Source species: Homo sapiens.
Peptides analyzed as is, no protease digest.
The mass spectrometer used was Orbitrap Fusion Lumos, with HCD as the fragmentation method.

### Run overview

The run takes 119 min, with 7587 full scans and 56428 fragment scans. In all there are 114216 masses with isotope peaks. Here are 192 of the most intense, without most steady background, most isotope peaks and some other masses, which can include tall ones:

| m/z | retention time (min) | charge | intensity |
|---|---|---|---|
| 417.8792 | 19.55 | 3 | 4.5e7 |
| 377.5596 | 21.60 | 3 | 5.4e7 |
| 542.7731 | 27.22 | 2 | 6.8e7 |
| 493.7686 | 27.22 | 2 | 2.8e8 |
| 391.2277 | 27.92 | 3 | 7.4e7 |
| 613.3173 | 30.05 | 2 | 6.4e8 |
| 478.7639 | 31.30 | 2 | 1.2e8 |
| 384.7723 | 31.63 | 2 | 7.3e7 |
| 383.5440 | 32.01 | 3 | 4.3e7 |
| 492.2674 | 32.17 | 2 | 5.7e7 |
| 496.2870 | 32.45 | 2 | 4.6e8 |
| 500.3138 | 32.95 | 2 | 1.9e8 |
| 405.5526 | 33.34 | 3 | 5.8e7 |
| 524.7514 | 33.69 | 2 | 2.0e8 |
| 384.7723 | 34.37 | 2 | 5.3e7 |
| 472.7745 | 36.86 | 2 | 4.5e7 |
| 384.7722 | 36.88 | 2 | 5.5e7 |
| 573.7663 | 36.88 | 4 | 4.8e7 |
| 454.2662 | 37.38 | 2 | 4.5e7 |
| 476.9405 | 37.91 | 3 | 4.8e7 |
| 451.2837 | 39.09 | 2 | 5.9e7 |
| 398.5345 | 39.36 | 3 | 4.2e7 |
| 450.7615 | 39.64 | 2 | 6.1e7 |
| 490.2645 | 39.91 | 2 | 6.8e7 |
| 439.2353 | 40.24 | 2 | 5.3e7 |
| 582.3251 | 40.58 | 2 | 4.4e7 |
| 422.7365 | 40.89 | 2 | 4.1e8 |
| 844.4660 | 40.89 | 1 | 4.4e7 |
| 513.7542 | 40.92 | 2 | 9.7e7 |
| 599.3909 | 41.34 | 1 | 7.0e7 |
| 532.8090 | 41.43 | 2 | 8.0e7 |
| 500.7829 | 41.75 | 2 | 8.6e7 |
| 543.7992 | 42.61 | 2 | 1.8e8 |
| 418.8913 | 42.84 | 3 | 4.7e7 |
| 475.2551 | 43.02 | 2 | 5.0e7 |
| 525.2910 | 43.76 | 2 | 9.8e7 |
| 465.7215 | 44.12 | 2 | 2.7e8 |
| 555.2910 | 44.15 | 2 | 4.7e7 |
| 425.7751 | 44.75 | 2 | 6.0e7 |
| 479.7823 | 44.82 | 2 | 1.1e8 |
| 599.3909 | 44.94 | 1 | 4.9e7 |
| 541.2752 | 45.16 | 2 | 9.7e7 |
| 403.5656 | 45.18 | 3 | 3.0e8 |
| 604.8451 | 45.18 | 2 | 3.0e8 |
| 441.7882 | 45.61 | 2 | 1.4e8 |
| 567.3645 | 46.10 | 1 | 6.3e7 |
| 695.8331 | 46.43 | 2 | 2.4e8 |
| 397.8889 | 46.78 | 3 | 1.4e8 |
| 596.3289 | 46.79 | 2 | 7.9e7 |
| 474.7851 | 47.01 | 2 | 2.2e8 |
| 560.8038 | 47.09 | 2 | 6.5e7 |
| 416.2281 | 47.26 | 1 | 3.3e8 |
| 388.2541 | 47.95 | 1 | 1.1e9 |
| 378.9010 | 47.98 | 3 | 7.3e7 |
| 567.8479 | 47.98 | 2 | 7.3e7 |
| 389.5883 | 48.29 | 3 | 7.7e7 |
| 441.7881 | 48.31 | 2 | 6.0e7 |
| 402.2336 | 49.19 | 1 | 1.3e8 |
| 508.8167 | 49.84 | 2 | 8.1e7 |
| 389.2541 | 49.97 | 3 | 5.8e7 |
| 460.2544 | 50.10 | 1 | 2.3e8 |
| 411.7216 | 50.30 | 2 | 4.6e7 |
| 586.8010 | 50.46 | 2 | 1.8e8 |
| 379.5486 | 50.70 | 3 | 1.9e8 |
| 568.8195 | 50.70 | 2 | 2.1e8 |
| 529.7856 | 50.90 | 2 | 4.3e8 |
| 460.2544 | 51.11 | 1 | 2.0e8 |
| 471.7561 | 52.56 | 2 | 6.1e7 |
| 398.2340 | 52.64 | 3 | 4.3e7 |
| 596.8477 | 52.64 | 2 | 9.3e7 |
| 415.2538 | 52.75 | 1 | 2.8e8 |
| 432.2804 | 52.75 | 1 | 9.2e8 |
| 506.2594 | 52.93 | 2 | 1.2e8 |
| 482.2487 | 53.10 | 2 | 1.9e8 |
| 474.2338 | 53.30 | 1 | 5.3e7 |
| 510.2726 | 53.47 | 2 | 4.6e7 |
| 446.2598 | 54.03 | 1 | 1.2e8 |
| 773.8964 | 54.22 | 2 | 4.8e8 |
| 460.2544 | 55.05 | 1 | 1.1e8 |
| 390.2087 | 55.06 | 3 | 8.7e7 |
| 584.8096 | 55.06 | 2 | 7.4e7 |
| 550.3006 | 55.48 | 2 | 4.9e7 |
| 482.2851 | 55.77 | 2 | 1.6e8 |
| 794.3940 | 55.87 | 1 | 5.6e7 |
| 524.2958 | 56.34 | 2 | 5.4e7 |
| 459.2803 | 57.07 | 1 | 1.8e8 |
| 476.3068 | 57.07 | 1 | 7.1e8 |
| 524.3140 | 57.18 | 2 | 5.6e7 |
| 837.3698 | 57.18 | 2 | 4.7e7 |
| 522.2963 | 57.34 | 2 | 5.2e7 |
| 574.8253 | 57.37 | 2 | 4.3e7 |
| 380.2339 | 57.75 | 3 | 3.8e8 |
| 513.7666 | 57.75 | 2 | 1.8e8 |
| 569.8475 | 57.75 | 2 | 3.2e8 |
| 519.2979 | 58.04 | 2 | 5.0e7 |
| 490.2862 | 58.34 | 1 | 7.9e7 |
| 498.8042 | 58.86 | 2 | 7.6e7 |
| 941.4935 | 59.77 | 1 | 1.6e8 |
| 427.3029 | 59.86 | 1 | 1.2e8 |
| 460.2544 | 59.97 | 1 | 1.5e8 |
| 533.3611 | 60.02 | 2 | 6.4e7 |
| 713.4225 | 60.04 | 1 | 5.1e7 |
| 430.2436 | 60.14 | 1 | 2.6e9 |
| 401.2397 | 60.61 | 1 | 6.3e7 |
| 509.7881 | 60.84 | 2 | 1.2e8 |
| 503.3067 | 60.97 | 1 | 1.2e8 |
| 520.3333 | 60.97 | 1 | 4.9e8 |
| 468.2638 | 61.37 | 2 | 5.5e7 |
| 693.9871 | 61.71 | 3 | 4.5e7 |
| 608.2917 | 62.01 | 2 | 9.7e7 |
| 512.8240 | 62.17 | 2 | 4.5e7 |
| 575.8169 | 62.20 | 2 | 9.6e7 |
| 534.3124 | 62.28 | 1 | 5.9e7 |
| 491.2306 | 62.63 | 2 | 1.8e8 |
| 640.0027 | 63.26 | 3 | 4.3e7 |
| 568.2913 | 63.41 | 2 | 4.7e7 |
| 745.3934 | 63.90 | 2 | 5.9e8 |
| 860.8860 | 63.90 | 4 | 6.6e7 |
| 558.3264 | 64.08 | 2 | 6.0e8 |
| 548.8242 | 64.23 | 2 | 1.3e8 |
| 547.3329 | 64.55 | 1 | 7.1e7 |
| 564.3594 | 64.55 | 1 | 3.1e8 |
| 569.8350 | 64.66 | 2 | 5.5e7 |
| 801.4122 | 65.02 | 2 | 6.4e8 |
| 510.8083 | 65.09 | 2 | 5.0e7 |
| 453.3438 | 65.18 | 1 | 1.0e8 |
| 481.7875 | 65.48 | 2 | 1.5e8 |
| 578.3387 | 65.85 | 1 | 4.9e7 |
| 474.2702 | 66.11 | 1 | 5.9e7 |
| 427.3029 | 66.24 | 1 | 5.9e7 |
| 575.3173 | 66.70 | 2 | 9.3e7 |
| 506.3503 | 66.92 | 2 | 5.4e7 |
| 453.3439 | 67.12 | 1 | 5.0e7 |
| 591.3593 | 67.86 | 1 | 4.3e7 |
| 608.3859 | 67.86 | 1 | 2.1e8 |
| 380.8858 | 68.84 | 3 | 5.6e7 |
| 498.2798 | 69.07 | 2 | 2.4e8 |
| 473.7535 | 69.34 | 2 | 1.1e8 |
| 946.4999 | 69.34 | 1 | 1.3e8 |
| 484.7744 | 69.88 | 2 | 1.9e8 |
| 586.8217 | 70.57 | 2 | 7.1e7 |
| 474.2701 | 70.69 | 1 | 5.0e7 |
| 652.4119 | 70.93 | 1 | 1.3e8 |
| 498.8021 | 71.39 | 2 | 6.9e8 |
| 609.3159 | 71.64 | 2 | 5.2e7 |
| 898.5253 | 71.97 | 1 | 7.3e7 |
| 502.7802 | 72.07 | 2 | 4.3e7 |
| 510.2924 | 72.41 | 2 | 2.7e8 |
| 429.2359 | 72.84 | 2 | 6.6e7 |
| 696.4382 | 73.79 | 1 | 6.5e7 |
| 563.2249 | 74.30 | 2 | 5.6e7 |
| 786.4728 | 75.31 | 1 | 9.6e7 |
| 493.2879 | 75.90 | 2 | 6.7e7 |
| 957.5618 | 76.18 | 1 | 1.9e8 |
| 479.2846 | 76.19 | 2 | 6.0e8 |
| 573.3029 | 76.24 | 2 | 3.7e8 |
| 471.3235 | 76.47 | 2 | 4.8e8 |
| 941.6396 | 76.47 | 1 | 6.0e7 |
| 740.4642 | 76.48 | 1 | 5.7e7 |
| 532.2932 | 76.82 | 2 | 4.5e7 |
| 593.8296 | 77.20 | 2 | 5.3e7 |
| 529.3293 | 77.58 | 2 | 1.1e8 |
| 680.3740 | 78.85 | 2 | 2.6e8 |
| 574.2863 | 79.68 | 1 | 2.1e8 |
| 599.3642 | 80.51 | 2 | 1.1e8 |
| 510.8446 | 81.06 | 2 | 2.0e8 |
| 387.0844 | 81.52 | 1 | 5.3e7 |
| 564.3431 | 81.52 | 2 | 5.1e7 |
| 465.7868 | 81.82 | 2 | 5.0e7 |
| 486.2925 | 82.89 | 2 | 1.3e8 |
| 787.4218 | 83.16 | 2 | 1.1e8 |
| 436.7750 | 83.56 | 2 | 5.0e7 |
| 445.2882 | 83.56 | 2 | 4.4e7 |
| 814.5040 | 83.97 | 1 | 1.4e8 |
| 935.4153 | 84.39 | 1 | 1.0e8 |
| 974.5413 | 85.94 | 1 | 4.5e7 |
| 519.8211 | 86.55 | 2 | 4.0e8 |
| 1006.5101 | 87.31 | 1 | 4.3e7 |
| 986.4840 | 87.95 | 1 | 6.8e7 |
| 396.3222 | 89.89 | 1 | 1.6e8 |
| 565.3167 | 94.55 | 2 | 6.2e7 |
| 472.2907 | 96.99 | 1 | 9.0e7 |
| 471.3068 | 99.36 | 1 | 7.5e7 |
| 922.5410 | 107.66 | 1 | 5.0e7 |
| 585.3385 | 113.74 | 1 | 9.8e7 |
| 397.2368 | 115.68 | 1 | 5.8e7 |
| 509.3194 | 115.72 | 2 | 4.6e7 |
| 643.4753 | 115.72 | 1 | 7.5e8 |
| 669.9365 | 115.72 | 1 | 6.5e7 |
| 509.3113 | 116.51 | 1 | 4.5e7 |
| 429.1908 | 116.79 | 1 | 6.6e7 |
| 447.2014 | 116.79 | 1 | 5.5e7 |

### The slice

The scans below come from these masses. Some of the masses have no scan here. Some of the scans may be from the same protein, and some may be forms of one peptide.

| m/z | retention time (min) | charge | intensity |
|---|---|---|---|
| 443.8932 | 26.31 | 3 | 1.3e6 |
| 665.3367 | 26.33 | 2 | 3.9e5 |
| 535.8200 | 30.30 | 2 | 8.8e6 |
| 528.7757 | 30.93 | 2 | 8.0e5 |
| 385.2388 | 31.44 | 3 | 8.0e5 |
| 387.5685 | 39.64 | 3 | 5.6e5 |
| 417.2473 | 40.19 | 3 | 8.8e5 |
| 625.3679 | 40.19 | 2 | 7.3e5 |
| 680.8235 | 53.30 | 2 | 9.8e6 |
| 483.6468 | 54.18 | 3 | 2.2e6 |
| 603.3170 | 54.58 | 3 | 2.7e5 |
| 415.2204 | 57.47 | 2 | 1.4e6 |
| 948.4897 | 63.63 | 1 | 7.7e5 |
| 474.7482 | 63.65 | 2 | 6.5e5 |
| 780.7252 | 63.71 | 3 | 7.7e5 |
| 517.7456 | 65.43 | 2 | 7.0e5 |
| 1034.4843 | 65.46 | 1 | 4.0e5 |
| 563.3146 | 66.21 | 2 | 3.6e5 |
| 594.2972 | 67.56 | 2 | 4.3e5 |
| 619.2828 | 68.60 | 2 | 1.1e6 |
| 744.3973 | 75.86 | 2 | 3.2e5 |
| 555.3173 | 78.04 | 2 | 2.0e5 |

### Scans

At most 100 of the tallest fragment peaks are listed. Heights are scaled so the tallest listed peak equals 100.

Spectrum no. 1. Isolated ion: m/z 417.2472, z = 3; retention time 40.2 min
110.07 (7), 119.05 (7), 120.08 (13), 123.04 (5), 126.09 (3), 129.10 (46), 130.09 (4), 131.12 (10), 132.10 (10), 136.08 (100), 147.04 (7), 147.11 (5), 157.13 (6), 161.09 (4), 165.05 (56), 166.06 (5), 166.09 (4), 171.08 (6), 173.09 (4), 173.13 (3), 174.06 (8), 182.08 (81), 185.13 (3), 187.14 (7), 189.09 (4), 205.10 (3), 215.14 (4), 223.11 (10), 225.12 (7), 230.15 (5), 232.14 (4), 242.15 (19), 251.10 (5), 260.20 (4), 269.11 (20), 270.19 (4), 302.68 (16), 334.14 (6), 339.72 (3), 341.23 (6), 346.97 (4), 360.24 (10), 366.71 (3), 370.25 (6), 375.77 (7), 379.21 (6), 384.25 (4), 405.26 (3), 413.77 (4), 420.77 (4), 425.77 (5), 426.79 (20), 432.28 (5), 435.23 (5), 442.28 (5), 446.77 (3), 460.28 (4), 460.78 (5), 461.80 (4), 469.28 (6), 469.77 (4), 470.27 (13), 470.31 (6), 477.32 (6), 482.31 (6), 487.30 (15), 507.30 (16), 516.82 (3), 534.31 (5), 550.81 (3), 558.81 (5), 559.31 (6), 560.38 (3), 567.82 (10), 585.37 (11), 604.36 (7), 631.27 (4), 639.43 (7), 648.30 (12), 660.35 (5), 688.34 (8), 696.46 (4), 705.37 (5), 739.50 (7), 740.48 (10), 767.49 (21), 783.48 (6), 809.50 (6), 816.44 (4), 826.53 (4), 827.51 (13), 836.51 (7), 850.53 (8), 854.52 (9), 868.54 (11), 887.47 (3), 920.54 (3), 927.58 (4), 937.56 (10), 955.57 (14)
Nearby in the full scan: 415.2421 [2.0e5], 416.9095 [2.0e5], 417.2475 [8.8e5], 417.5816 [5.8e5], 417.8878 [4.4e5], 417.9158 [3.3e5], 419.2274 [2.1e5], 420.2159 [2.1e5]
Peak annotations: 182.08 (y1 +Y); 269.11 (y2 +S); 242.15 (b2 +IQ); 696.46 (b6); 767.49 (b7 +A); 384.25 (b7(2+)); 251.10 (y2-H2O); 225.12 (b2-NH3); 339.72 (b6-H2O(2+)); 482.31 (b9-H2O(2+)); 739.50 (a7); 136.08 (immonium Y)
Peptide candidates:
* IQVRKAAITSY (fairly confident)
From: High affinity immunoglobulin epsilon receptor subunit gamma (FCER1G, P30273)

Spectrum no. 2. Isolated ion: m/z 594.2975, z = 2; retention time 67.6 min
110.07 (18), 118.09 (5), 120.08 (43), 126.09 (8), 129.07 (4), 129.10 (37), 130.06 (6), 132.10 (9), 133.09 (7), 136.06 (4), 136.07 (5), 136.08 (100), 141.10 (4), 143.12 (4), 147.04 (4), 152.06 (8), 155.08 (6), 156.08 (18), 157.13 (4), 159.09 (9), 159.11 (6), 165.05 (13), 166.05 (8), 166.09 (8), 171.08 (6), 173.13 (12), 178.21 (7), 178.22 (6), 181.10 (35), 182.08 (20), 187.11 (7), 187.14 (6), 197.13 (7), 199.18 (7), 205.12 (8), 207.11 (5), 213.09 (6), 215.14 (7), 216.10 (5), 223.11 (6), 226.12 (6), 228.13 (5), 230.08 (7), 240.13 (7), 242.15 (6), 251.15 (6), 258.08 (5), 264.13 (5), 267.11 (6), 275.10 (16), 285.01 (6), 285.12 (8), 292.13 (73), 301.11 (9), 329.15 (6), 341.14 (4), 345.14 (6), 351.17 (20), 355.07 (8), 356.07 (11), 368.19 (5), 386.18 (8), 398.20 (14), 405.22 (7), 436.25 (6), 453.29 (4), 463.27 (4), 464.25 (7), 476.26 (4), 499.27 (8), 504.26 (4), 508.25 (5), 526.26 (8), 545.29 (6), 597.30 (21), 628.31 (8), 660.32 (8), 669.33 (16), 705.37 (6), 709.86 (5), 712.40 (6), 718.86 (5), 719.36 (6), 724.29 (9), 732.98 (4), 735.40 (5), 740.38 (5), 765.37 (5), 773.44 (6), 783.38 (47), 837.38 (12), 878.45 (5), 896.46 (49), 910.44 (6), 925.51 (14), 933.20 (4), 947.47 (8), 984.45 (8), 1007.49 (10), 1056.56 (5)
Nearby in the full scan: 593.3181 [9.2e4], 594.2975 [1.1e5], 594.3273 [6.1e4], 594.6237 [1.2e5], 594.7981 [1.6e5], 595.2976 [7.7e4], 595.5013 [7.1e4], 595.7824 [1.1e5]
Peak annotations: 156.08 (y1 +H); 285.12 (y2 +E); 398.20 (y3 +L); 526.26 (y4 +Q); 597.30 (y5 +A); 783.38 (y6 +W); 896.46 (y7 +I); 292.13 (b2 +YQ); 405.22 (b3 +I); 267.11 (y2-H2O); 508.25 (y4-H2O); 765.37 (y6-H2O); 878.45 (y7-H2O); 1007.49 (y8-NH3); 275.10 (b2-NH3); 264.13 (a2); 386.18 (int WAQ); 499.27 (int QIWA); 110.07 (immonium H); 136.08 (immonium Y); 159.09 (immonium W)
Peptide candidates:
* YQIWAQLEH (confident)
From: Peroxisomal sarcosine oxidase (PIPOX, Q9P0Z9)

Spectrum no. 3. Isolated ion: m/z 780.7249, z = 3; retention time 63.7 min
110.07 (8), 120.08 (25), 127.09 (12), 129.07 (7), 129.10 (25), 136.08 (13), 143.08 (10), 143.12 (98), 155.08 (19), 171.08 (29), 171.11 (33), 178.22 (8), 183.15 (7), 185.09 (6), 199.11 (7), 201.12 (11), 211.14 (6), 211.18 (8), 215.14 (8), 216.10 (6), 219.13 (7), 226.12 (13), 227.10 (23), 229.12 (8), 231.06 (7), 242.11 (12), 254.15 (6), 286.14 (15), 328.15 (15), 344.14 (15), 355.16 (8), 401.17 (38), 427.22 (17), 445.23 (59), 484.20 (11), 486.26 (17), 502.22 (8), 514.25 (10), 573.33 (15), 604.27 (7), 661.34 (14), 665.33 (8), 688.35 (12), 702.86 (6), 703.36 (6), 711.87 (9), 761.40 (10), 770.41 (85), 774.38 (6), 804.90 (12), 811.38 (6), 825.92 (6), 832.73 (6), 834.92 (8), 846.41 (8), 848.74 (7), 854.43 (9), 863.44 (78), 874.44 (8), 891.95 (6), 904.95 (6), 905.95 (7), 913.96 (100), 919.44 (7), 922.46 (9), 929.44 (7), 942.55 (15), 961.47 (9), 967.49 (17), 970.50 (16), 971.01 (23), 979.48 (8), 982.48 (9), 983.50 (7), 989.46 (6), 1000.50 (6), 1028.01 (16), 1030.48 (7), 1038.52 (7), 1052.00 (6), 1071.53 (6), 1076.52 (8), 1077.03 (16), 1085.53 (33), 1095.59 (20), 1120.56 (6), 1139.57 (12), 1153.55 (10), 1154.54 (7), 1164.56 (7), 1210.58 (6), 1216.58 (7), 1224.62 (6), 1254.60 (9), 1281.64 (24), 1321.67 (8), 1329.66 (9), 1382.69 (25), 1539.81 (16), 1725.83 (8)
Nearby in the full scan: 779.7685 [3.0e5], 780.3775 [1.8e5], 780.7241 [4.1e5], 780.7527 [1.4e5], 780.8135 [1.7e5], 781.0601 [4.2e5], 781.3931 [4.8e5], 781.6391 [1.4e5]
Peak annotations: 219.13 (y2 +TV); 445.23 (y4 +PE); 573.33 (y5 +K); 688.35 (y6 +D); 1216.58 (y10); 1329.66 (y11 +I); 665.33 (y11(2+)); 1539.81 (y13 +PL); 770.41 (y13(2+)); 834.92 (y14(2+) +E); 863.44 (y15(2+) +G); 913.96 (y16(2+) +T); 970.50 (y17(2+) +L); 1028.01 (y18(2+) +D); 1085.53 (y19(2+) +D); 171.11 (b2 +GI); 286.14 (b3 +D); 401.17 (b4 +D); 514.25 (b5 +L); 201.12 (y2-H2O); 427.22 (y4-H2O); 761.40 (y13-H2O(2+)); 825.92 (y14-H2O(2+)); 854.43 (y15-H2O(2+)); 904.95 (y16-H2O(2+)); 1076.52 (y19-H2O(2+)); 143.12 (a2); 486.26 (a5); 183.15 (int PL-CO); 199.11 (int EP-CO); 211.14 (int PL); 215.14 (int LT); 227.10 (int EP); 229.12 (int ID); 231.06 (int DD); 328.15 (int PET); 344.14 (int IDD); 971.01 (y17(2+) iso1); 1077.03 (y19-H2O(2+) iso1)
Peptide candidates:
* GIDDLTGEPLIQREDDKPETV (confident)
From: GTP:AMP phosphotransferase AK3, mitochondrial (AK3, Q9UIJ7)

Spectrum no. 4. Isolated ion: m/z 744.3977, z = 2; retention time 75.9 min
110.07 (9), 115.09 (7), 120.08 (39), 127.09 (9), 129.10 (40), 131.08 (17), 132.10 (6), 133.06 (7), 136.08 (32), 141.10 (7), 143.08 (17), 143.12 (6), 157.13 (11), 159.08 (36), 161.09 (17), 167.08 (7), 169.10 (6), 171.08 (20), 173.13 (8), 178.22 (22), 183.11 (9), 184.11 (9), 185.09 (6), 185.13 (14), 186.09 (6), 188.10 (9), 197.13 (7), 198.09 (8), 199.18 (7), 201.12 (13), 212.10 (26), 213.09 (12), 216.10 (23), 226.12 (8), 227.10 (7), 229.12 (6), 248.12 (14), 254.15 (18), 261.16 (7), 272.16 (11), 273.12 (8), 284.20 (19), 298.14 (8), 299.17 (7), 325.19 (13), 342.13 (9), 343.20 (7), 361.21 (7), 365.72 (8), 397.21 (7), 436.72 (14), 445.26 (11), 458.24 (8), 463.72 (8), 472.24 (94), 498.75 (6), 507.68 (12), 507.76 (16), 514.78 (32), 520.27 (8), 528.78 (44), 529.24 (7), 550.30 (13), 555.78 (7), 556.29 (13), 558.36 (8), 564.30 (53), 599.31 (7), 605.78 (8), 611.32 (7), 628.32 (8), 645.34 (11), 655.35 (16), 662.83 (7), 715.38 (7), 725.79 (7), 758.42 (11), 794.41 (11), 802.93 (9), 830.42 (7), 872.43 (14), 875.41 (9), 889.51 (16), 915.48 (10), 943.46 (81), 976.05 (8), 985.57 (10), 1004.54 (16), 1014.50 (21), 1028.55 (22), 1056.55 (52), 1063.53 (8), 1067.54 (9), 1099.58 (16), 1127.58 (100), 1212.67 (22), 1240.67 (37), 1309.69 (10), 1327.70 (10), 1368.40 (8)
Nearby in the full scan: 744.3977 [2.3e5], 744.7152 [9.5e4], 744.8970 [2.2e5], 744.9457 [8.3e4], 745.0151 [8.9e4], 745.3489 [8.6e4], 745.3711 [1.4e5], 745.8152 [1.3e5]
Peak annotations: 161.09 (y2 +AA); 248.12 (y3 +S); 361.21 (y4 +L); 213.09 (b2 +PD); 342.13 (b3 +E); 611.32 (b5 +LR); 872.43 (b7 +FN); 436.72 (b7(2+)); 943.46 (b8 +A); 472.24 (b8(2+)); 1056.55 (b9 +I); 528.78 (b9(2+)); 1127.58 (b10 +A); 564.30 (b10(2+)); 1240.67 (b11 +L); 1327.70 (b12 +S); 143.08 (y2-H2O); 343.20 (y4-H2O); 463.72 (b8-NH3(2+)); 520.27 (b9-NH3(2+)); 555.78 (b10-NH3(2+)); 1309.69 (b12-H2O); 655.35 (b12-H2O(2+)); 185.09 (a2); 1028.55 (a9); 1212.67 (a11); 131.08 (int SA-CO); 157.13 (int AI-CO); 159.08 (int SA); 173.13 (int LS-CO); 183.11 (int LS-H2O); 185.13 (int AI); 186.09 (int NA); 201.12 (int LS); 254.15 (int ALS-H2O); 272.16 (int ALS); 299.17 (int NAI); 120.08 (immonium F)
Peptide candidates:
* PDELRFNAIALSAA (confident)
From: Ubiquitin carboxyl-terminal hydrolase isozyme L3 (UCHL3, P15374)

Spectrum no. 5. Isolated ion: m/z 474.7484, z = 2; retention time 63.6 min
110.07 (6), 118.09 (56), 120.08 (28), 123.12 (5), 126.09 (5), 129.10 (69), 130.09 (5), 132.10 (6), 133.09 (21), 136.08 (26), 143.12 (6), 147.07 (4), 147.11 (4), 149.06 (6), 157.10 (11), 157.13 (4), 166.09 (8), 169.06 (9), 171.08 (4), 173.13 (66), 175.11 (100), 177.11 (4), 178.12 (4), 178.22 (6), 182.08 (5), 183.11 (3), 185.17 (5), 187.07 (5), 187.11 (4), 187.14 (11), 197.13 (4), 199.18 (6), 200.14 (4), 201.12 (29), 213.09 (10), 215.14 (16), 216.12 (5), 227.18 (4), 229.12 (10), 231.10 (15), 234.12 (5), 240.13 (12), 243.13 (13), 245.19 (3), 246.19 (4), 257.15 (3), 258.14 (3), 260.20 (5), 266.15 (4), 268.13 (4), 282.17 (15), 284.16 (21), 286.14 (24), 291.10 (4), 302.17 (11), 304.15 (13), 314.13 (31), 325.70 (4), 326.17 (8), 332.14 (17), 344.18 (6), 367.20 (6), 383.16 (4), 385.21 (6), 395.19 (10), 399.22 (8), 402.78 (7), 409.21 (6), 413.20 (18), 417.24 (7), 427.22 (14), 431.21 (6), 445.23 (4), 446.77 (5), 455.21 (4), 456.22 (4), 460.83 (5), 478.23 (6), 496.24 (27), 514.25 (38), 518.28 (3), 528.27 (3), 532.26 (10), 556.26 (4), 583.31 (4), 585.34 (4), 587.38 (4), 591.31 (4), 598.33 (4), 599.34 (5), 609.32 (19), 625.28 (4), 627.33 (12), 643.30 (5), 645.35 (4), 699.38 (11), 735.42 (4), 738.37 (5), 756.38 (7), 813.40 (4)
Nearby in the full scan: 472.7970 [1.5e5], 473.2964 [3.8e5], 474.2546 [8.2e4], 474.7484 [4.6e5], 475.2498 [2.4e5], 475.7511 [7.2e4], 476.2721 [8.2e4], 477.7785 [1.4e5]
Peak annotations: 118.09 (y1 +V); 175.11 (y2 +G); 304.15 (y3 +E); 417.24 (y4 +I); 518.28 (y5 +T); 201.12 (b2 +SL); 302.17 (b3 +T); 431.21 (b4 +E); 532.26 (b5 +T); 645.35 (b6 +I); 157.10 (y2-H2O); 286.14 (y3-H2O); 399.22 (y4-H2O); 183.11 (b2-H2O); 284.16 (b3-H2O); 413.20 (b4-H2O); 514.25 (b5-H2O); 627.33 (b6-H2O); 756.38 (b7-H2O); 813.40 (b8-H2O); 173.13 (a2); 314.13 (int TET-H2O); 326.17 (int LTE-H2O); 332.14 (int TET); 344.18 (int LTE); 445.23 (int LTET)
Peptide candidates:
* SLTETIEGV (confident)
From: Complement factor B (CFB, P00751)

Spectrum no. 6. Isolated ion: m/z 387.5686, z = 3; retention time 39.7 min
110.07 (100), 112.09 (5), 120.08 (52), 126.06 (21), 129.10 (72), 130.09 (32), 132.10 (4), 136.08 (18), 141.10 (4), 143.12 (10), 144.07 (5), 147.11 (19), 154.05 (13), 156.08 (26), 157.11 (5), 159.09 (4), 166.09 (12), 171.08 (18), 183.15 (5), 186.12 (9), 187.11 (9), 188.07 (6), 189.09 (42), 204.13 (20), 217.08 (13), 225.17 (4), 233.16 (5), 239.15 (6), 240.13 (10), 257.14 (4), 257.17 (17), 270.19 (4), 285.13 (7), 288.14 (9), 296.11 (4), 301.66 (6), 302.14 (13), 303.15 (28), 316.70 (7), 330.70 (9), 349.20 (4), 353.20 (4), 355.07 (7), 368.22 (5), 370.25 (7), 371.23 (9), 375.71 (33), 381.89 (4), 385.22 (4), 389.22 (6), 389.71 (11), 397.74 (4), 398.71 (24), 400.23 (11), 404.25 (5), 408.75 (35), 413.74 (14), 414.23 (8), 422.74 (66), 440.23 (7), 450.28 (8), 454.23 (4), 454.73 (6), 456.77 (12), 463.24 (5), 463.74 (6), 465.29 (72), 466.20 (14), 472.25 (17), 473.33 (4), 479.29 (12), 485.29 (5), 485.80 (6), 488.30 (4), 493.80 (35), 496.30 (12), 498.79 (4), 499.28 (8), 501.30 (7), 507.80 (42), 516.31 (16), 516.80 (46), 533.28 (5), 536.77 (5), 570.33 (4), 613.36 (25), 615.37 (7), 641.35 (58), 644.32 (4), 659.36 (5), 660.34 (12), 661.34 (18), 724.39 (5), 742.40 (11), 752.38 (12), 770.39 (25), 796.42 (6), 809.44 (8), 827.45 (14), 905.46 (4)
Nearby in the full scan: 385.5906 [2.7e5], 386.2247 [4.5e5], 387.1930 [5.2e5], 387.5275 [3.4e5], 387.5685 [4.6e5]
Peak annotations: 147.11 (y1 +K); 204.13 (y2 +G); 404.25 (y4 +SL); 501.30 (y5 +P); 270.19 (b2 +RI); 257.17 (b4(2+) +SR); 330.70 (b5(2+) +F); 422.74 (b7(2+) +PS); 479.29 (b8(2+) +L); 507.80 (b9(2+) +G); 129.10 (y1-H2O); 130.09 (y1-NH3); 186.12 (y2-H2O); 187.11 (y2-NH3); 493.80 (y9-H2O(2+)); 496.30 (b4-NH3); 827.45 (b7-NH3); 413.74 (b7-H2O(2+)); 414.23 (b7-NH3(2+)); 498.79 (b9-H2O(2+)); 499.28 (b9-NH3(2+)); 381.89 (precursor-NH3(3+)); 112.09 (immonium R-NH3); 120.08 (immonium F)
Peptide candidates:
* RISRFPSLGK (confident)
From: Peroxisomal sarcosine oxidase (PIPOX, Q9P0Z9)

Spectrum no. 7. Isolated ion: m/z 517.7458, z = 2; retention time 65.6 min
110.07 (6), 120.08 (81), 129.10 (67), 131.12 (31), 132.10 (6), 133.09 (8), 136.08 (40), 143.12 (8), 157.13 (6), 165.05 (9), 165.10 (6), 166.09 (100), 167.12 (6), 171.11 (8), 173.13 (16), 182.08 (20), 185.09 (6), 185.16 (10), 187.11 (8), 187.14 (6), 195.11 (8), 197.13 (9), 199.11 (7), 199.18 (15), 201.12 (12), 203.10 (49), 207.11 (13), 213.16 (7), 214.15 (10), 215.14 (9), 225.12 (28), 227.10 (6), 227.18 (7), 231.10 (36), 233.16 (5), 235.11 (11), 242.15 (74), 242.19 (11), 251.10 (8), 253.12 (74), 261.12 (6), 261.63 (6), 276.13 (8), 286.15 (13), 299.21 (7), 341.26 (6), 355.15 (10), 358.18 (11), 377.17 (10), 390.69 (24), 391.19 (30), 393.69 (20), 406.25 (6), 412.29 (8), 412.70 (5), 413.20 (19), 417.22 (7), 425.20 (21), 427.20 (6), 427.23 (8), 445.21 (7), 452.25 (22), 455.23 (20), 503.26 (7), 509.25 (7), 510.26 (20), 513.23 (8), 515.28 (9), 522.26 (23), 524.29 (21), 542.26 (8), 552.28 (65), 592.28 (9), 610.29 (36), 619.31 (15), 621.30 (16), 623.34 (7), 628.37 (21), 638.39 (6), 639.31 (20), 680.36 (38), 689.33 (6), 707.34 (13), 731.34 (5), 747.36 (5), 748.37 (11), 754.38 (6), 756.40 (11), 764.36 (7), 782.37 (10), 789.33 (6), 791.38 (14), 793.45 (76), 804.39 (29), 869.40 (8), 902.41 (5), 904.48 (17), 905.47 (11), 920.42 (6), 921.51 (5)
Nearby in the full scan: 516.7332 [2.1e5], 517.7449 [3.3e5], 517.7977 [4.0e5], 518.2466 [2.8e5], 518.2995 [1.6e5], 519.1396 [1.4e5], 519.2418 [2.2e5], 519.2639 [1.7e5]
Peak annotations: 166.09 (y1 +F); 253.12 (y2 +S); 513.23 (y4 +PY); 610.29 (y5 +P); 707.34 (y6 +P); 804.39 (y7 +P); 231.10 (b2 +TE); 425.20 (b4 +PP); 522.26 (b5 +P); 619.31 (b6 +P); 782.37 (b7 +Y); 869.40 (b8 +S); 235.11 (y2-H2O); 592.28 (y5-H2O); 689.33 (y6-H2O); 764.36 (b7-H2O); 203.10 (a2); 754.38 (a7); 358.18 (int PPY); 445.21 (int PPYS); 455.23 (int PPPY); 542.26 (int PPPYS); 552.28 (int PPPPY); 639.31 (int PPPPYS); 120.08 (immonium F); 136.08 (immonium Y)
Peptide candidates:
* TEPPPPYSF (confident)
From: Transmembrane protein 92 (TMEM92, Q6UXU6)
Another precursor seems to contribute: LQIGLKSEF (2+, m/z 517.80): 242.15 (b2); 510.26 (y4); 623.34 (y5); 680.36 (y6); 793.45 (y7); 921.51 (y8)

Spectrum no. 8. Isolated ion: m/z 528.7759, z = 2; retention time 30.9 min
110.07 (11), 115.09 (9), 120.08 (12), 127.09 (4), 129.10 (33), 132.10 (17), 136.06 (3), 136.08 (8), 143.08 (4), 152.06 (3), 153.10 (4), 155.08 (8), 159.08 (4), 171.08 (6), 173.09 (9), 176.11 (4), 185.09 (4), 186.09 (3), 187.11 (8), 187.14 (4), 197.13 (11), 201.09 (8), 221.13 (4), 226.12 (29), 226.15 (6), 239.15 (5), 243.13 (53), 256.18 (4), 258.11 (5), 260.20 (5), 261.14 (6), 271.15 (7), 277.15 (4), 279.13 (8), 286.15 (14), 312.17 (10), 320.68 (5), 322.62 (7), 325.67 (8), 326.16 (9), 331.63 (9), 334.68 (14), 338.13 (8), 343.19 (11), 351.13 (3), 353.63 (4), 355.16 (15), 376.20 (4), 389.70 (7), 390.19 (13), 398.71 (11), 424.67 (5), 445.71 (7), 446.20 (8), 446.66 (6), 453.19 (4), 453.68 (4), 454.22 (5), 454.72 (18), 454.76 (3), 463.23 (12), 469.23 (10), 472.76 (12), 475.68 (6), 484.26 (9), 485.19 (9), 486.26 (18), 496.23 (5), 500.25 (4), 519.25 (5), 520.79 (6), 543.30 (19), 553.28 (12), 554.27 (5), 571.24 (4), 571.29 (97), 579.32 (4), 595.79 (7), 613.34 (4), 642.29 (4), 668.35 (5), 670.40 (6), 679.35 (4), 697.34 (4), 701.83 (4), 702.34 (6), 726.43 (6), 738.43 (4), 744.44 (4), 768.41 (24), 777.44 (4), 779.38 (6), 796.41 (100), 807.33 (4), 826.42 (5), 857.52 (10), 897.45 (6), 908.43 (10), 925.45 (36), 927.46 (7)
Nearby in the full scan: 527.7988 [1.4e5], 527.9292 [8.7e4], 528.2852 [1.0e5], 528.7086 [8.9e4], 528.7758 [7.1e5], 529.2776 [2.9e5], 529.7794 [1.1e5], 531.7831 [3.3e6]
Peak annotations: 132.10 (y1 +L); 261.14 (y2 +E); 486.26 (y4 +PQ); 256.18 (b2 +VR); 484.26 (b4 +NN); 571.29 (b5 +S); 286.15 (b5(2+)); 668.35 (b6 +P); 334.68 (b6(2+)); 796.41 (b7 +Q); 398.71 (b7(2+)); 925.45 (b8 +E); 463.23 (b8(2+)); 243.13 (y2-H2O); 469.23 (y4-NH3); 239.15 (b2-NH3); 553.28 (b5-H2O); 554.27 (b5-NH3); 277.15 (b5-H2O(2+)); 325.67 (b6-H2O(2+)); 326.16 (b6-NH3(2+)); 779.38 (b7-NH3); 389.70 (b7-H2O(2+)); 390.19 (b7-NH3(2+)); 908.43 (b8-NH3); 454.22 (b8-H2O(2+)); 454.72 (b8-NH3(2+)); 543.30 (a5); 768.41 (a7); 897.45 (a8); 185.09 (int SP); 226.12 (int PQ); 258.11 (int QE); 271.15 (int RN); 355.16 (int PQE)
Peptide candidates:
* VRNNSPQEL (confident)
From: Leucine-rich colipase-like protein 1 (LRCOL1, A6NCL2)

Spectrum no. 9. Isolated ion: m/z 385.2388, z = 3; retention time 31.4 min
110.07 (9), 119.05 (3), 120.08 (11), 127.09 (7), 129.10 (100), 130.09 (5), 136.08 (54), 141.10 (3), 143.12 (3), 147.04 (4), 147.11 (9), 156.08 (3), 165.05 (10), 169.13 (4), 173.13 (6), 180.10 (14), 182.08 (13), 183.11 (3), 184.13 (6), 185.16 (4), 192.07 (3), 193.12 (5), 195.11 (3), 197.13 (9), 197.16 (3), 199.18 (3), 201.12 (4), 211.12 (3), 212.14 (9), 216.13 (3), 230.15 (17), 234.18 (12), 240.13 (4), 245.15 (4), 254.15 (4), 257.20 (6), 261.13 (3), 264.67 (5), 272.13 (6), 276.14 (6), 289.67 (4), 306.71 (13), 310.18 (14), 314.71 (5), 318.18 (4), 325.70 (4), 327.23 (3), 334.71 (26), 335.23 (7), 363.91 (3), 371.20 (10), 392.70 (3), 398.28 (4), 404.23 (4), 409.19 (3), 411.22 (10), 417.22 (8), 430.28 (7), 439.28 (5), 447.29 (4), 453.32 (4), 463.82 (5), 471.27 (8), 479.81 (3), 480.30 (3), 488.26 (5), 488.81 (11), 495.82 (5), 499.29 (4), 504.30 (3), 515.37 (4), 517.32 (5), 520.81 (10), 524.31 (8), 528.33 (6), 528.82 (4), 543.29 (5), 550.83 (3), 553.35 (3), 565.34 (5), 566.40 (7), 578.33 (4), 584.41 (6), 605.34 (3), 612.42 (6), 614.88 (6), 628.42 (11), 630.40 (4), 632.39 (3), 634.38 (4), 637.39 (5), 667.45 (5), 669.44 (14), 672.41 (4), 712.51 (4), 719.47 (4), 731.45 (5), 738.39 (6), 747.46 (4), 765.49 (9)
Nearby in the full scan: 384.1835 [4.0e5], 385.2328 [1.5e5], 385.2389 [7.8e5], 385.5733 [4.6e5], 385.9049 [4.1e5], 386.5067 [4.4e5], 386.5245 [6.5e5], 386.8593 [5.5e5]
Peak annotations: 182.08 (y1 +Y); 310.18 (y2 +K); 411.22 (y3 +T); 524.31 (y4 +L); 637.39 (y5 +L); 765.49 (y6 +K); 447.29 (y7(2+) +K); 520.81 (y8(2+) +M[Oxidation]); 261.13 (b2 +IM[Oxidation]); 195.11 (b3(2+) +K); 517.32 (b4 +K); 630.40 (b5 +L); 488.81 (y8-CH4SO(2+)); 197.13 (b2-CH4SO); 453.32 (b4-CH4SO); 566.40 (b5-CH4SO); 363.91 (precursor-CH4SO(3+)); 404.23 (int M[Oxidation]KK); 136.08 (immonium Y)
Peptide candidates:
* IM[Oxidation]KKLLTKY (confident)
From: Galactose-1-phosphate uridylyltransferase (GALT, P07902)

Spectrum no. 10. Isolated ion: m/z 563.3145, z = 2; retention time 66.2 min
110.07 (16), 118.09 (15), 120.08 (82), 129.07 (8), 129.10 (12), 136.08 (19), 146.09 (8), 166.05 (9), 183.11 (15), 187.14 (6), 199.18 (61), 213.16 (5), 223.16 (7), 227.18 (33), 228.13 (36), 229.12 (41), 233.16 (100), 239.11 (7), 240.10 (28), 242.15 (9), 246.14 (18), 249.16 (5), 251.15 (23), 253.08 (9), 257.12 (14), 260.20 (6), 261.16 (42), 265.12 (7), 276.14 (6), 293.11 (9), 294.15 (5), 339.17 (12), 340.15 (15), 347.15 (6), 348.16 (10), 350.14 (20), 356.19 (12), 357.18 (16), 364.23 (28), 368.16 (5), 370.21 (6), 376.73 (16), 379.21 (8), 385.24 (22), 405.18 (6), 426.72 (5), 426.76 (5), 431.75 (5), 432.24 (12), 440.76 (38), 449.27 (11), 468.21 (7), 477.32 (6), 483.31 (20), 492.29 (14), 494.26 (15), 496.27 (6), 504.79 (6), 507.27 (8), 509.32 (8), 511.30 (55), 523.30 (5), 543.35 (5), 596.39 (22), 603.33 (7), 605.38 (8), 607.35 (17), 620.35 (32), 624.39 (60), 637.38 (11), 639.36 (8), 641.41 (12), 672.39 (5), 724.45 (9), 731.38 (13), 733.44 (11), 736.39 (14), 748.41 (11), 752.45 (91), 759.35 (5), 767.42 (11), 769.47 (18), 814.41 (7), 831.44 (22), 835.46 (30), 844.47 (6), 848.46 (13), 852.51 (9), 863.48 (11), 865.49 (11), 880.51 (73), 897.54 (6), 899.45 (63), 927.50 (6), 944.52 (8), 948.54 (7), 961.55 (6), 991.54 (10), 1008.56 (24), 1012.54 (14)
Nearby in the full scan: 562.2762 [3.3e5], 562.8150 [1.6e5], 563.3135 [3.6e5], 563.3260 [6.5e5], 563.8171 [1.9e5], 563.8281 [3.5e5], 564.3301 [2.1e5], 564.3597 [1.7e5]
Peak annotations: 260.20 (y2 +KL); 494.26 (y4 +SM[Oxidation]); 607.35 (y5 +L); 736.39 (y6 +E); 899.45 (y7 +Y); 1012.54 (y8 +L); 227.18 (b2 +IL); 543.35 (y5-CH4SO); 672.39 (y6-CH4SO); 835.46 (y7-CH4SO); 948.54 (y8-CH4SO); 199.18 (a2); 136.08 (immonium Y)
Peptide candidates:
* ILYELSM[Oxidation]KL (fairly confident)
From: Peroxisomal sarcosine oxidase (PIPOX, Q9P0Z9)

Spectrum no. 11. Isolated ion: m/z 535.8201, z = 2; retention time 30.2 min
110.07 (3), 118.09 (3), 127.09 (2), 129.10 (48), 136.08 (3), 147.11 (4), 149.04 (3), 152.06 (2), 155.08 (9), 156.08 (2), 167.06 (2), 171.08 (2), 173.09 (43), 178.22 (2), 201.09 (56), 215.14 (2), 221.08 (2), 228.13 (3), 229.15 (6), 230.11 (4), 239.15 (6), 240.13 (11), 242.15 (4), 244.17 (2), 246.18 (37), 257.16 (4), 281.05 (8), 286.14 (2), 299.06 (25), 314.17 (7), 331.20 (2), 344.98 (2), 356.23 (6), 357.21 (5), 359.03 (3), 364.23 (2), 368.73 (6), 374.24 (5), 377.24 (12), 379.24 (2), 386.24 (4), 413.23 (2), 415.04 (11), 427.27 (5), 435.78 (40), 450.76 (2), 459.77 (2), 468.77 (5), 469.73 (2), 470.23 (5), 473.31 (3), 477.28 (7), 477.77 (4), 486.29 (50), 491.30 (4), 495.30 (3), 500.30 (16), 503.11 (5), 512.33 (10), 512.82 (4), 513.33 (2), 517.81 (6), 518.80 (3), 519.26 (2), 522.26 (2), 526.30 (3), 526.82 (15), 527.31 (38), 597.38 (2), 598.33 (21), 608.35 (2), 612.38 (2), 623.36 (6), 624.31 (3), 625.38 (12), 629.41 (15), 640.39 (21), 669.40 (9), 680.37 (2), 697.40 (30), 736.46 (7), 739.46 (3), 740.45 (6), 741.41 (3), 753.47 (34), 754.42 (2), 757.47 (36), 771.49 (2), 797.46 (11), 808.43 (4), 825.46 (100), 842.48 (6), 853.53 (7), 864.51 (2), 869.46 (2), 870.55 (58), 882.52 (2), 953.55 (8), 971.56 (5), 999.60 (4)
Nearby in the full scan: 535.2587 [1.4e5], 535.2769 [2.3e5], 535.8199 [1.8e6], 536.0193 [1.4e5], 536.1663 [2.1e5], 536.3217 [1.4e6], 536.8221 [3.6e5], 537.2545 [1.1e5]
Peak annotations: 118.09 (y1 +V); 246.18 (y2 +K); 374.24 (y3 +Q); 473.31 (y4 +V); 629.41 (y5 +R); 757.47 (y6 +Q); 379.24 (y6(2+)); 870.55 (y7 +L); 435.78 (y7(2+)); 999.60 (y8 +E); 500.30 (y8(2+)); 201.09 (b2 +AE); 314.17 (b3 +L); 598.33 (b5 +QR); 697.40 (b6 +V); 825.46 (b7 +Q); 413.23 (b7(2+)); 953.55 (b8 +K); 477.28 (b8(2+)); 229.15 (y2-NH3); 356.23 (y3-H2O); 357.21 (y3-NH3); 612.38 (y5-NH3); 740.45 (y6-NH3); 853.53 (y7-NH3); 427.27 (y7-NH3(2+)); 491.30 (y8-H2O(2+)); 680.37 (b6-NH3); 808.43 (b7-NH3); 468.77 (b8-NH3(2+)); 173.09 (a2); 669.40 (a6); 797.46 (a7); 526.82 (precursor-H2O(2+)); 527.31 (precursor-NH3(2+)); 228.13 (int VQ); 242.15 (int LQ); 257.16 (int QK); 512.33 (int RVQK)
Peptide candidates:
* AELQRVQKV (confident)
From: Major vault protein (MVP, Q14764)

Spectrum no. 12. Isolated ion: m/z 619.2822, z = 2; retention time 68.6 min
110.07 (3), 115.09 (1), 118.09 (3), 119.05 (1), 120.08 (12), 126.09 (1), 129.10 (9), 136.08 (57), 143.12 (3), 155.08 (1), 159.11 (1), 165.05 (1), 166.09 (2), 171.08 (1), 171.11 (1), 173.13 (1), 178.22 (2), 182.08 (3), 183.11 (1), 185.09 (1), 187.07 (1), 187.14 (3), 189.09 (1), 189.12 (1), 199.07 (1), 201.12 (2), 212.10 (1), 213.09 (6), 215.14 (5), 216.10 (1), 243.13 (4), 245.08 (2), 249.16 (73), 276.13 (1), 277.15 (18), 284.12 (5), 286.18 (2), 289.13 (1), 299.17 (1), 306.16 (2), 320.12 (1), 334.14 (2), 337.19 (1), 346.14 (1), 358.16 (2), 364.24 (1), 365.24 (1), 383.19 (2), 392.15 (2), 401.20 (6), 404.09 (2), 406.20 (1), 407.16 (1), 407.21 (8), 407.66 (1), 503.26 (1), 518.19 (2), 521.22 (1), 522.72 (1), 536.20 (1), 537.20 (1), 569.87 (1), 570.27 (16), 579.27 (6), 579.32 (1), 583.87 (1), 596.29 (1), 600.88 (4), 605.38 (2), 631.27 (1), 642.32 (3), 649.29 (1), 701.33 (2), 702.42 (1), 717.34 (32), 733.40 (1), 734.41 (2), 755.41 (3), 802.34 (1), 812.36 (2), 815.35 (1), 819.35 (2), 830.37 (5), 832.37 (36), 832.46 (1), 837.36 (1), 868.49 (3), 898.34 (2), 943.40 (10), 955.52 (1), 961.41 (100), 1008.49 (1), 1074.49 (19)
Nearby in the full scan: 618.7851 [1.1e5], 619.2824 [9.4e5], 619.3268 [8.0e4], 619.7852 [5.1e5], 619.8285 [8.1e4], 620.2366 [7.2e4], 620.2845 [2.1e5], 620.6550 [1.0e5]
Peak annotations: 306.16 (y2 +RM); 407.21 (y3 +T); 570.27 (y4 +Y); 717.34 (y5 +F); 832.37 (y6 +D); 961.41 (y7 +E); 1074.49 (y8 +L); 277.15 (b2 +YL); 406.20 (b3 +E); 521.22 (b4 +D); 289.13 (y2-NH3); 943.40 (y7-H2O); 249.16 (a2); 215.14 (int LE-CO); 243.13 (int LE); 245.08 (int ED); 358.16 (int LED); 392.15 (int EDF); 120.08 (immonium F); 136.08 (immonium Y)
Peptide candidates:
* YLEDFYTRM (confident)
From: Peroxisomal sarcosine oxidase (PIPOX, Q9P0Z9)

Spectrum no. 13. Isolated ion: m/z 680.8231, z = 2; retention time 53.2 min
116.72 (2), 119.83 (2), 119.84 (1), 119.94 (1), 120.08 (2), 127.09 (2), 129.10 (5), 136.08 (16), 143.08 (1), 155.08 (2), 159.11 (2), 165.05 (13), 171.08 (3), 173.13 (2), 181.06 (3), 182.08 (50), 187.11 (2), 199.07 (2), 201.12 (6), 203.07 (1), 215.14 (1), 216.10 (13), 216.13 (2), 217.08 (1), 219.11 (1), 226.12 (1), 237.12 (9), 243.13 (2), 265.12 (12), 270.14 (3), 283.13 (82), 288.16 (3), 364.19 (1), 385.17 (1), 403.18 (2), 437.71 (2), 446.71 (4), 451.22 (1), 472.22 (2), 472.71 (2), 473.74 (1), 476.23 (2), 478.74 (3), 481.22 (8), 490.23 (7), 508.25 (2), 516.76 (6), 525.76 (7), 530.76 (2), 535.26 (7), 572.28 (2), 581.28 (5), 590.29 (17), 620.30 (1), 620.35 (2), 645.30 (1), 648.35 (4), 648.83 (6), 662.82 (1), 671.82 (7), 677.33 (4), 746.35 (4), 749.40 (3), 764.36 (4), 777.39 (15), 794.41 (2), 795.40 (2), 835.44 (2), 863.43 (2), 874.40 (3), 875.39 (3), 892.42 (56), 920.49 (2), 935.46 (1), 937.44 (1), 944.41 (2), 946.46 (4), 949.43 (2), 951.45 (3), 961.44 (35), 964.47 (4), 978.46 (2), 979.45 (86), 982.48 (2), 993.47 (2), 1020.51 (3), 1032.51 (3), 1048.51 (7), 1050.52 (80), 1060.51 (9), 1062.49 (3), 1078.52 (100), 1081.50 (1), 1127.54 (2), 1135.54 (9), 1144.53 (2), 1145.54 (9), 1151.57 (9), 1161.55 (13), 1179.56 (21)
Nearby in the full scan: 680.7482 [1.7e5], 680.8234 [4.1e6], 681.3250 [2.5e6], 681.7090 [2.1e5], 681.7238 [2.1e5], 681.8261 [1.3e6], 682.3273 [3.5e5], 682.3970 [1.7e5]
Peak annotations: 182.08 (y1 +Y); 283.13 (y2 +T); 982.48 (y8); 1145.54 (y9 +Y); 216.10 (b2 +SQ); 535.26 (b4 +YR); 648.35 (b5 +L); 777.39 (b6 +E); 892.42 (b7 +D); 446.71 (b7(2+)); 979.45 (b8 +S); 490.23 (b8(2+)); 1078.52 (b9 +V); 1179.56 (b10 +T); 590.29 (b10(2+)); 265.12 (y2-H2O); 364.19 (y3-H2O); 451.22 (y4-H2O); 964.47 (y8-H2O); 1127.54 (y9-H2O); 199.07 (b2-NH3); 874.40 (b7-H2O); 875.39 (b7-NH3); 437.71 (b7-H2O(2+)); 961.44 (b8-H2O); 481.22 (b8-H2O(2+)); 1060.51 (b9-H2O); 530.76 (b9-H2O(2+)); 1161.55 (b10-H2O); 581.28 (b10-H2O(2+)); 620.35 (a5); 749.40 (a6); 951.45 (a8); 1050.52 (a9); 1151.57 (a10); 671.82 (precursor-H2O(2+)); 159.11 (int SV-CO); 173.13 (int VT-CO); 187.11 (int SV); 201.12 (int VT); 203.07 (int DS); 215.14 (int LE-CO); 243.13 (int LE); 270.14 (int SVT-H2O); 288.16 (int SVT); 403.18 (int DSVT); 136.08 (immonium Y)
Peptide candidates:
* SQYRLEDSVTY (confident)
From: Complement factor B (CFB, P00751)

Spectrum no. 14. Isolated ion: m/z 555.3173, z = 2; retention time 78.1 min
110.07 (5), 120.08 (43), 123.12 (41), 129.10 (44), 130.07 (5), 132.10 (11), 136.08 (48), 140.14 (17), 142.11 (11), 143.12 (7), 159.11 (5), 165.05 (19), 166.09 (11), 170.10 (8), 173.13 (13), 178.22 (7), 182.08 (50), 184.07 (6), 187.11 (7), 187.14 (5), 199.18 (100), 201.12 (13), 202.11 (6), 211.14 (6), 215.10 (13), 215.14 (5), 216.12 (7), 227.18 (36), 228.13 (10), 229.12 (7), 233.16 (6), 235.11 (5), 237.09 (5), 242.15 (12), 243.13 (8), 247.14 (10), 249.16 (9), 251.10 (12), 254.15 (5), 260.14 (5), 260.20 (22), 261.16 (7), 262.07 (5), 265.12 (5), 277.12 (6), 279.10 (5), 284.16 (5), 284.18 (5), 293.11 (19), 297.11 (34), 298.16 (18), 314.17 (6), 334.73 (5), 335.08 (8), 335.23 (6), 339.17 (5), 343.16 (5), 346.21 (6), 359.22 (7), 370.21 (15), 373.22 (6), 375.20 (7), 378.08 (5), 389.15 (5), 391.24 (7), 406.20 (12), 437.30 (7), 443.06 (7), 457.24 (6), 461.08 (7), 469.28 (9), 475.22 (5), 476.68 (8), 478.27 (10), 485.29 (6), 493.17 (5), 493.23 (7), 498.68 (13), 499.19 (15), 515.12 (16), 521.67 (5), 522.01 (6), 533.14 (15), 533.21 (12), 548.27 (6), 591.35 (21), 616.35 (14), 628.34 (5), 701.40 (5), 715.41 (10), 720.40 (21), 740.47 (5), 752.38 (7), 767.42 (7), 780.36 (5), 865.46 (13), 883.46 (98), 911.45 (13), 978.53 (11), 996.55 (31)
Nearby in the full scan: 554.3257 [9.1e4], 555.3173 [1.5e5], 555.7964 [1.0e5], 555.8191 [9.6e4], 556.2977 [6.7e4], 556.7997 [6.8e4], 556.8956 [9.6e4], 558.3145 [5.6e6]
Relative to scan 10, the neutral mass is about 15.99 Da lighter. Shared peaks include scan 10's b2 and y2. Shifted by that mass: scan 10's y4 to 478.27, y5 to 591.35, y6 to 720.40, y7 to 883.46, y8 to 996.55.
Peak annotations: 132.10 (y1 +L); 260.20 (y2 +K); 391.24 (y3 +M); 478.27 (y4 +S); 591.35 (y5 +L); 720.40 (y6 +E); 883.46 (y7 +Y); 996.55 (y8 +L); 227.18 (b2 +IL); 978.53 (b8); 373.22 (y3-H2O); 199.18 (a2); 406.20 (int LYE); 493.23 (int YELS); 136.08 (immonium Y)
Peptide candidates:
* ILYELSMKL (confident)
From: Peroxisomal sarcosine oxidase (PIPOX, Q9P0Z9)

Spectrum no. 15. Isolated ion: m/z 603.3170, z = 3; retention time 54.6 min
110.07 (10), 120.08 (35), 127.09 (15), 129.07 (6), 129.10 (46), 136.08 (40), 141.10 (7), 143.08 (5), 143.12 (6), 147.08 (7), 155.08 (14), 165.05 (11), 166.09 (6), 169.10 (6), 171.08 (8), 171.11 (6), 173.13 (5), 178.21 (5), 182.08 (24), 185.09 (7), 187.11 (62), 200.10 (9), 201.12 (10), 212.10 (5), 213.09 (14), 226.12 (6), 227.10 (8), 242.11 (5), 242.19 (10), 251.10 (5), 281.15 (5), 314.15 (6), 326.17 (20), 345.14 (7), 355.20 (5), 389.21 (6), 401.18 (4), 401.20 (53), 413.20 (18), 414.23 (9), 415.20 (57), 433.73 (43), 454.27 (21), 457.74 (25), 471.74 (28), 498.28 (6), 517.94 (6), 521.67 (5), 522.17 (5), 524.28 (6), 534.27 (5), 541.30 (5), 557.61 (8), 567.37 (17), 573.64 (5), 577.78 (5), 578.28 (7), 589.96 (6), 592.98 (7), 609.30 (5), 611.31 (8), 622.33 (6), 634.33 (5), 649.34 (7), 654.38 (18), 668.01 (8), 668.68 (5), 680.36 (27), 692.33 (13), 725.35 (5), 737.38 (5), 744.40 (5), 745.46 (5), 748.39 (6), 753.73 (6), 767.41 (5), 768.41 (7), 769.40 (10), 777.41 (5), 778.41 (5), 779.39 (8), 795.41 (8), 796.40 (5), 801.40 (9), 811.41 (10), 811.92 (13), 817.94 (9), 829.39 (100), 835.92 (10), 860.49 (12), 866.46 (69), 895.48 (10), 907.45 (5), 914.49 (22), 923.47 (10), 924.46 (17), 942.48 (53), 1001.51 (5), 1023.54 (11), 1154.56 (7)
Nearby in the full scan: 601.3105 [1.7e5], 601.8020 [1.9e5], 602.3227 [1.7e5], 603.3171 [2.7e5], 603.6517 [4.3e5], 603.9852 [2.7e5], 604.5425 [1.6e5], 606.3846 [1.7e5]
Peak annotations: 187.11 (y2 +PA); 413.20 (y4 +PE); 541.30 (y5 +K); 654.38 (y6 +L); 769.40 (y7 +D); 866.46 (y8 +P); 433.73 (y8(2+)); 692.33 (b6); 829.39 (b7 +H); 415.20 (b7(2+)); 942.48 (b8 +L); 471.74 (b8(2+)); 1154.56 (b10 +PD); 577.78 (b10(2+)); 634.33 (b11(2+) +L); 811.41 (b14(2+) +KPE); 169.10 (y2-H2O); 924.46 (b8-H2O); 147.08 (a2); 801.40 (a7); 914.49 (a8); 185.09 (int PD-CO); 213.09 (int PD); 227.10 (int PE); 242.19 (int LK); 326.17 (int LPD); 355.20 (int KPE); 454.27 (int PDLK); 680.36 (int PDLKPE); 110.07 (immonium H); 120.08 (immonium F); 811.92 (b14(2+) iso1)
Peptide candidates:
* SSFVRDHLPDLKPEPA (confident)
From: Peroxisomal sarcosine oxidase (PIPOX, Q9P0Z9)

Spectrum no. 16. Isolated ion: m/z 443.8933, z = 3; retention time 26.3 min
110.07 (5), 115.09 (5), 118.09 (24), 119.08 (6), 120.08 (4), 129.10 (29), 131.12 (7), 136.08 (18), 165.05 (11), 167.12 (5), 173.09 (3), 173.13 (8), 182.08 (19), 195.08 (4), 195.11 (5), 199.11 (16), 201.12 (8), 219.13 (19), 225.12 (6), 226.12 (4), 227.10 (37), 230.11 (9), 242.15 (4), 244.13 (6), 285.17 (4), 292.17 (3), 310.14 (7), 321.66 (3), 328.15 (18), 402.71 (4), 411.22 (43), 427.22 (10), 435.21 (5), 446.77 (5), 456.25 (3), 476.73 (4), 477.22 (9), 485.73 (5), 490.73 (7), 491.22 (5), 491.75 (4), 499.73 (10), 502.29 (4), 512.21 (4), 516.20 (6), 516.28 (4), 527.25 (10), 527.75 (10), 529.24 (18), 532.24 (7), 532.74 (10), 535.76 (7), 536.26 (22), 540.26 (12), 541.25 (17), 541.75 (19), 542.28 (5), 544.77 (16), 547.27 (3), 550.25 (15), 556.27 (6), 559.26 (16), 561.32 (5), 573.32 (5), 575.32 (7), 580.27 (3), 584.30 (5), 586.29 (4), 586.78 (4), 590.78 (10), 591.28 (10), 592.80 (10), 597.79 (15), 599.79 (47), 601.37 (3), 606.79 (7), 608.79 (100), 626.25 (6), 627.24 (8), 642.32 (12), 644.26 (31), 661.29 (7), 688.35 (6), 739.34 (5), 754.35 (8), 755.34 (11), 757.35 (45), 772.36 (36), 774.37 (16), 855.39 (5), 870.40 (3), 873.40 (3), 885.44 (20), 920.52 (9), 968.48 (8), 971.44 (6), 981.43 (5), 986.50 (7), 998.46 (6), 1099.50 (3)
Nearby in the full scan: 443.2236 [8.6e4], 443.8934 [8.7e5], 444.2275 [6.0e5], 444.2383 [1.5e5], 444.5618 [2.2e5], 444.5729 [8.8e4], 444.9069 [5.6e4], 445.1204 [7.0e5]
Against scan 3, this peptide measures about 1010.49 Da lighter. Shared peaks include scan 3's y2, y5 and y6.
Peak annotations: 118.09 (y1 +V); 219.13 (y2 +T); 573.32 (y5 +KPE); 688.35 (y6 +D); 544.77 (y9(2+) +RED); 608.79 (y10(2+) +Q); 242.15 (b2 +IQ); 642.32 (b5 +RED); 321.66 (b5(2+)); 757.35 (b6 +D); 885.44 (b7 +K); 491.75 (b8(2+) +P); 556.27 (b9(2+) +E); 606.79 (b10(2+) +T); 201.12 (y2-H2O); 427.22 (y4-H2O); 535.76 (y9-H2O(2+)); 536.26 (y9-NH3(2+)); 599.79 (y10-H2O(2+)); 225.12 (b2-NH3); 739.34 (b6-H2O); 547.27 (b9-H2O(2+)); 597.79 (b10-H2O(2+)); 310.14 (int PET-H2O); 328.15 (int PET); 456.25 (int KPET); 516.20 (int REDD); 529.24 (int QRED)
Peptide candidates:
* IQREDDKPETV (confident)
From: GTP:AMP phosphotransferase AK3, mitochondrial (AK3, Q9UIJ7)

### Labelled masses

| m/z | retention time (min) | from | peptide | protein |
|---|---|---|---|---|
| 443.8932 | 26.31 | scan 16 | IQREDDKPETV | AK3 |
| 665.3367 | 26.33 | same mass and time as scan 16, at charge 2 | IQREDDKPETV | AK3 |
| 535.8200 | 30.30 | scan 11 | AELQRVQKV | MVP |
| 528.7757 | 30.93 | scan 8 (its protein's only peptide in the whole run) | VRNNSPQEL | LRCOL1 (rests on one peptide) |
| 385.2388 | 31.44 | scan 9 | IM[Oxidation]KKLLTKY | GALT |
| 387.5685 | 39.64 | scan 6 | RISRFPSLGK | PIPOX |
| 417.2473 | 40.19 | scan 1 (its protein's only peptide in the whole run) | IQVRKAAITSY | FCER1G (rests on one peptide) |
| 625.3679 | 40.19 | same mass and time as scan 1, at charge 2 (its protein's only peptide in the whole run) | IQVRKAAITSY | FCER1G (rests on one peptide) |
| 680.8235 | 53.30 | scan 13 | SQYRLEDSVTY | CFB |
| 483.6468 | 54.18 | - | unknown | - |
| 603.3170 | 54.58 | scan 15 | SSFVRDHLPDLKPEPA | PIPOX |
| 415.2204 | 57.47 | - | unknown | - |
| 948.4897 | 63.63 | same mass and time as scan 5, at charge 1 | SLTETIEGV | CFB |
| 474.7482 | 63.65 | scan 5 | SLTETIEGV | CFB |
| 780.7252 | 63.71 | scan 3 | GIDDLTGEPLIQREDDKPETV | AK3 |
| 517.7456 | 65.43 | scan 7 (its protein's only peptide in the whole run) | TEPPPPYSF | TMEM92 (rests on one peptide) |
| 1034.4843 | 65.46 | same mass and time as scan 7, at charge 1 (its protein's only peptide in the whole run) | TEPPPPYSF | TMEM92 (rests on one peptide) |
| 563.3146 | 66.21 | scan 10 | ILYELSM[Oxidation]KL | PIPOX |
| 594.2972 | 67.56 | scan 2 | YQIWAQLEH | PIPOX |
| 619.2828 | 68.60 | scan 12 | YLEDFYTRM | PIPOX |
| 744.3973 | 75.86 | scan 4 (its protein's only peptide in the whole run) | PDELRFNAIALSAA | UCHL3 (rests on one peptide) |
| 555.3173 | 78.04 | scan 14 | ILYELSMKL | PIPOX |

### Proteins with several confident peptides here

- Scans 2, 6, 10, 12, 14 and 15: 5 peptides of Peroxisomal sarcosine oxidase (PIPOX, Q9P0Z9). These scans cover residues 59-67, 72-80, 299-314, 360-368 and 378-387 of its 390 residues.
- Scans 3 and 16: 2 peptides of GTP:AMP phosphotransferase AK3, mitochondrial (AK3, Q9UIJ7). These scans cover residues 149-169 of its 227 residues.
- Scans 5 and 13: 2 peptides of Complement factor B (CFB, P00751). These scans cover residues 179-189 and 237-245 of its 764 residues.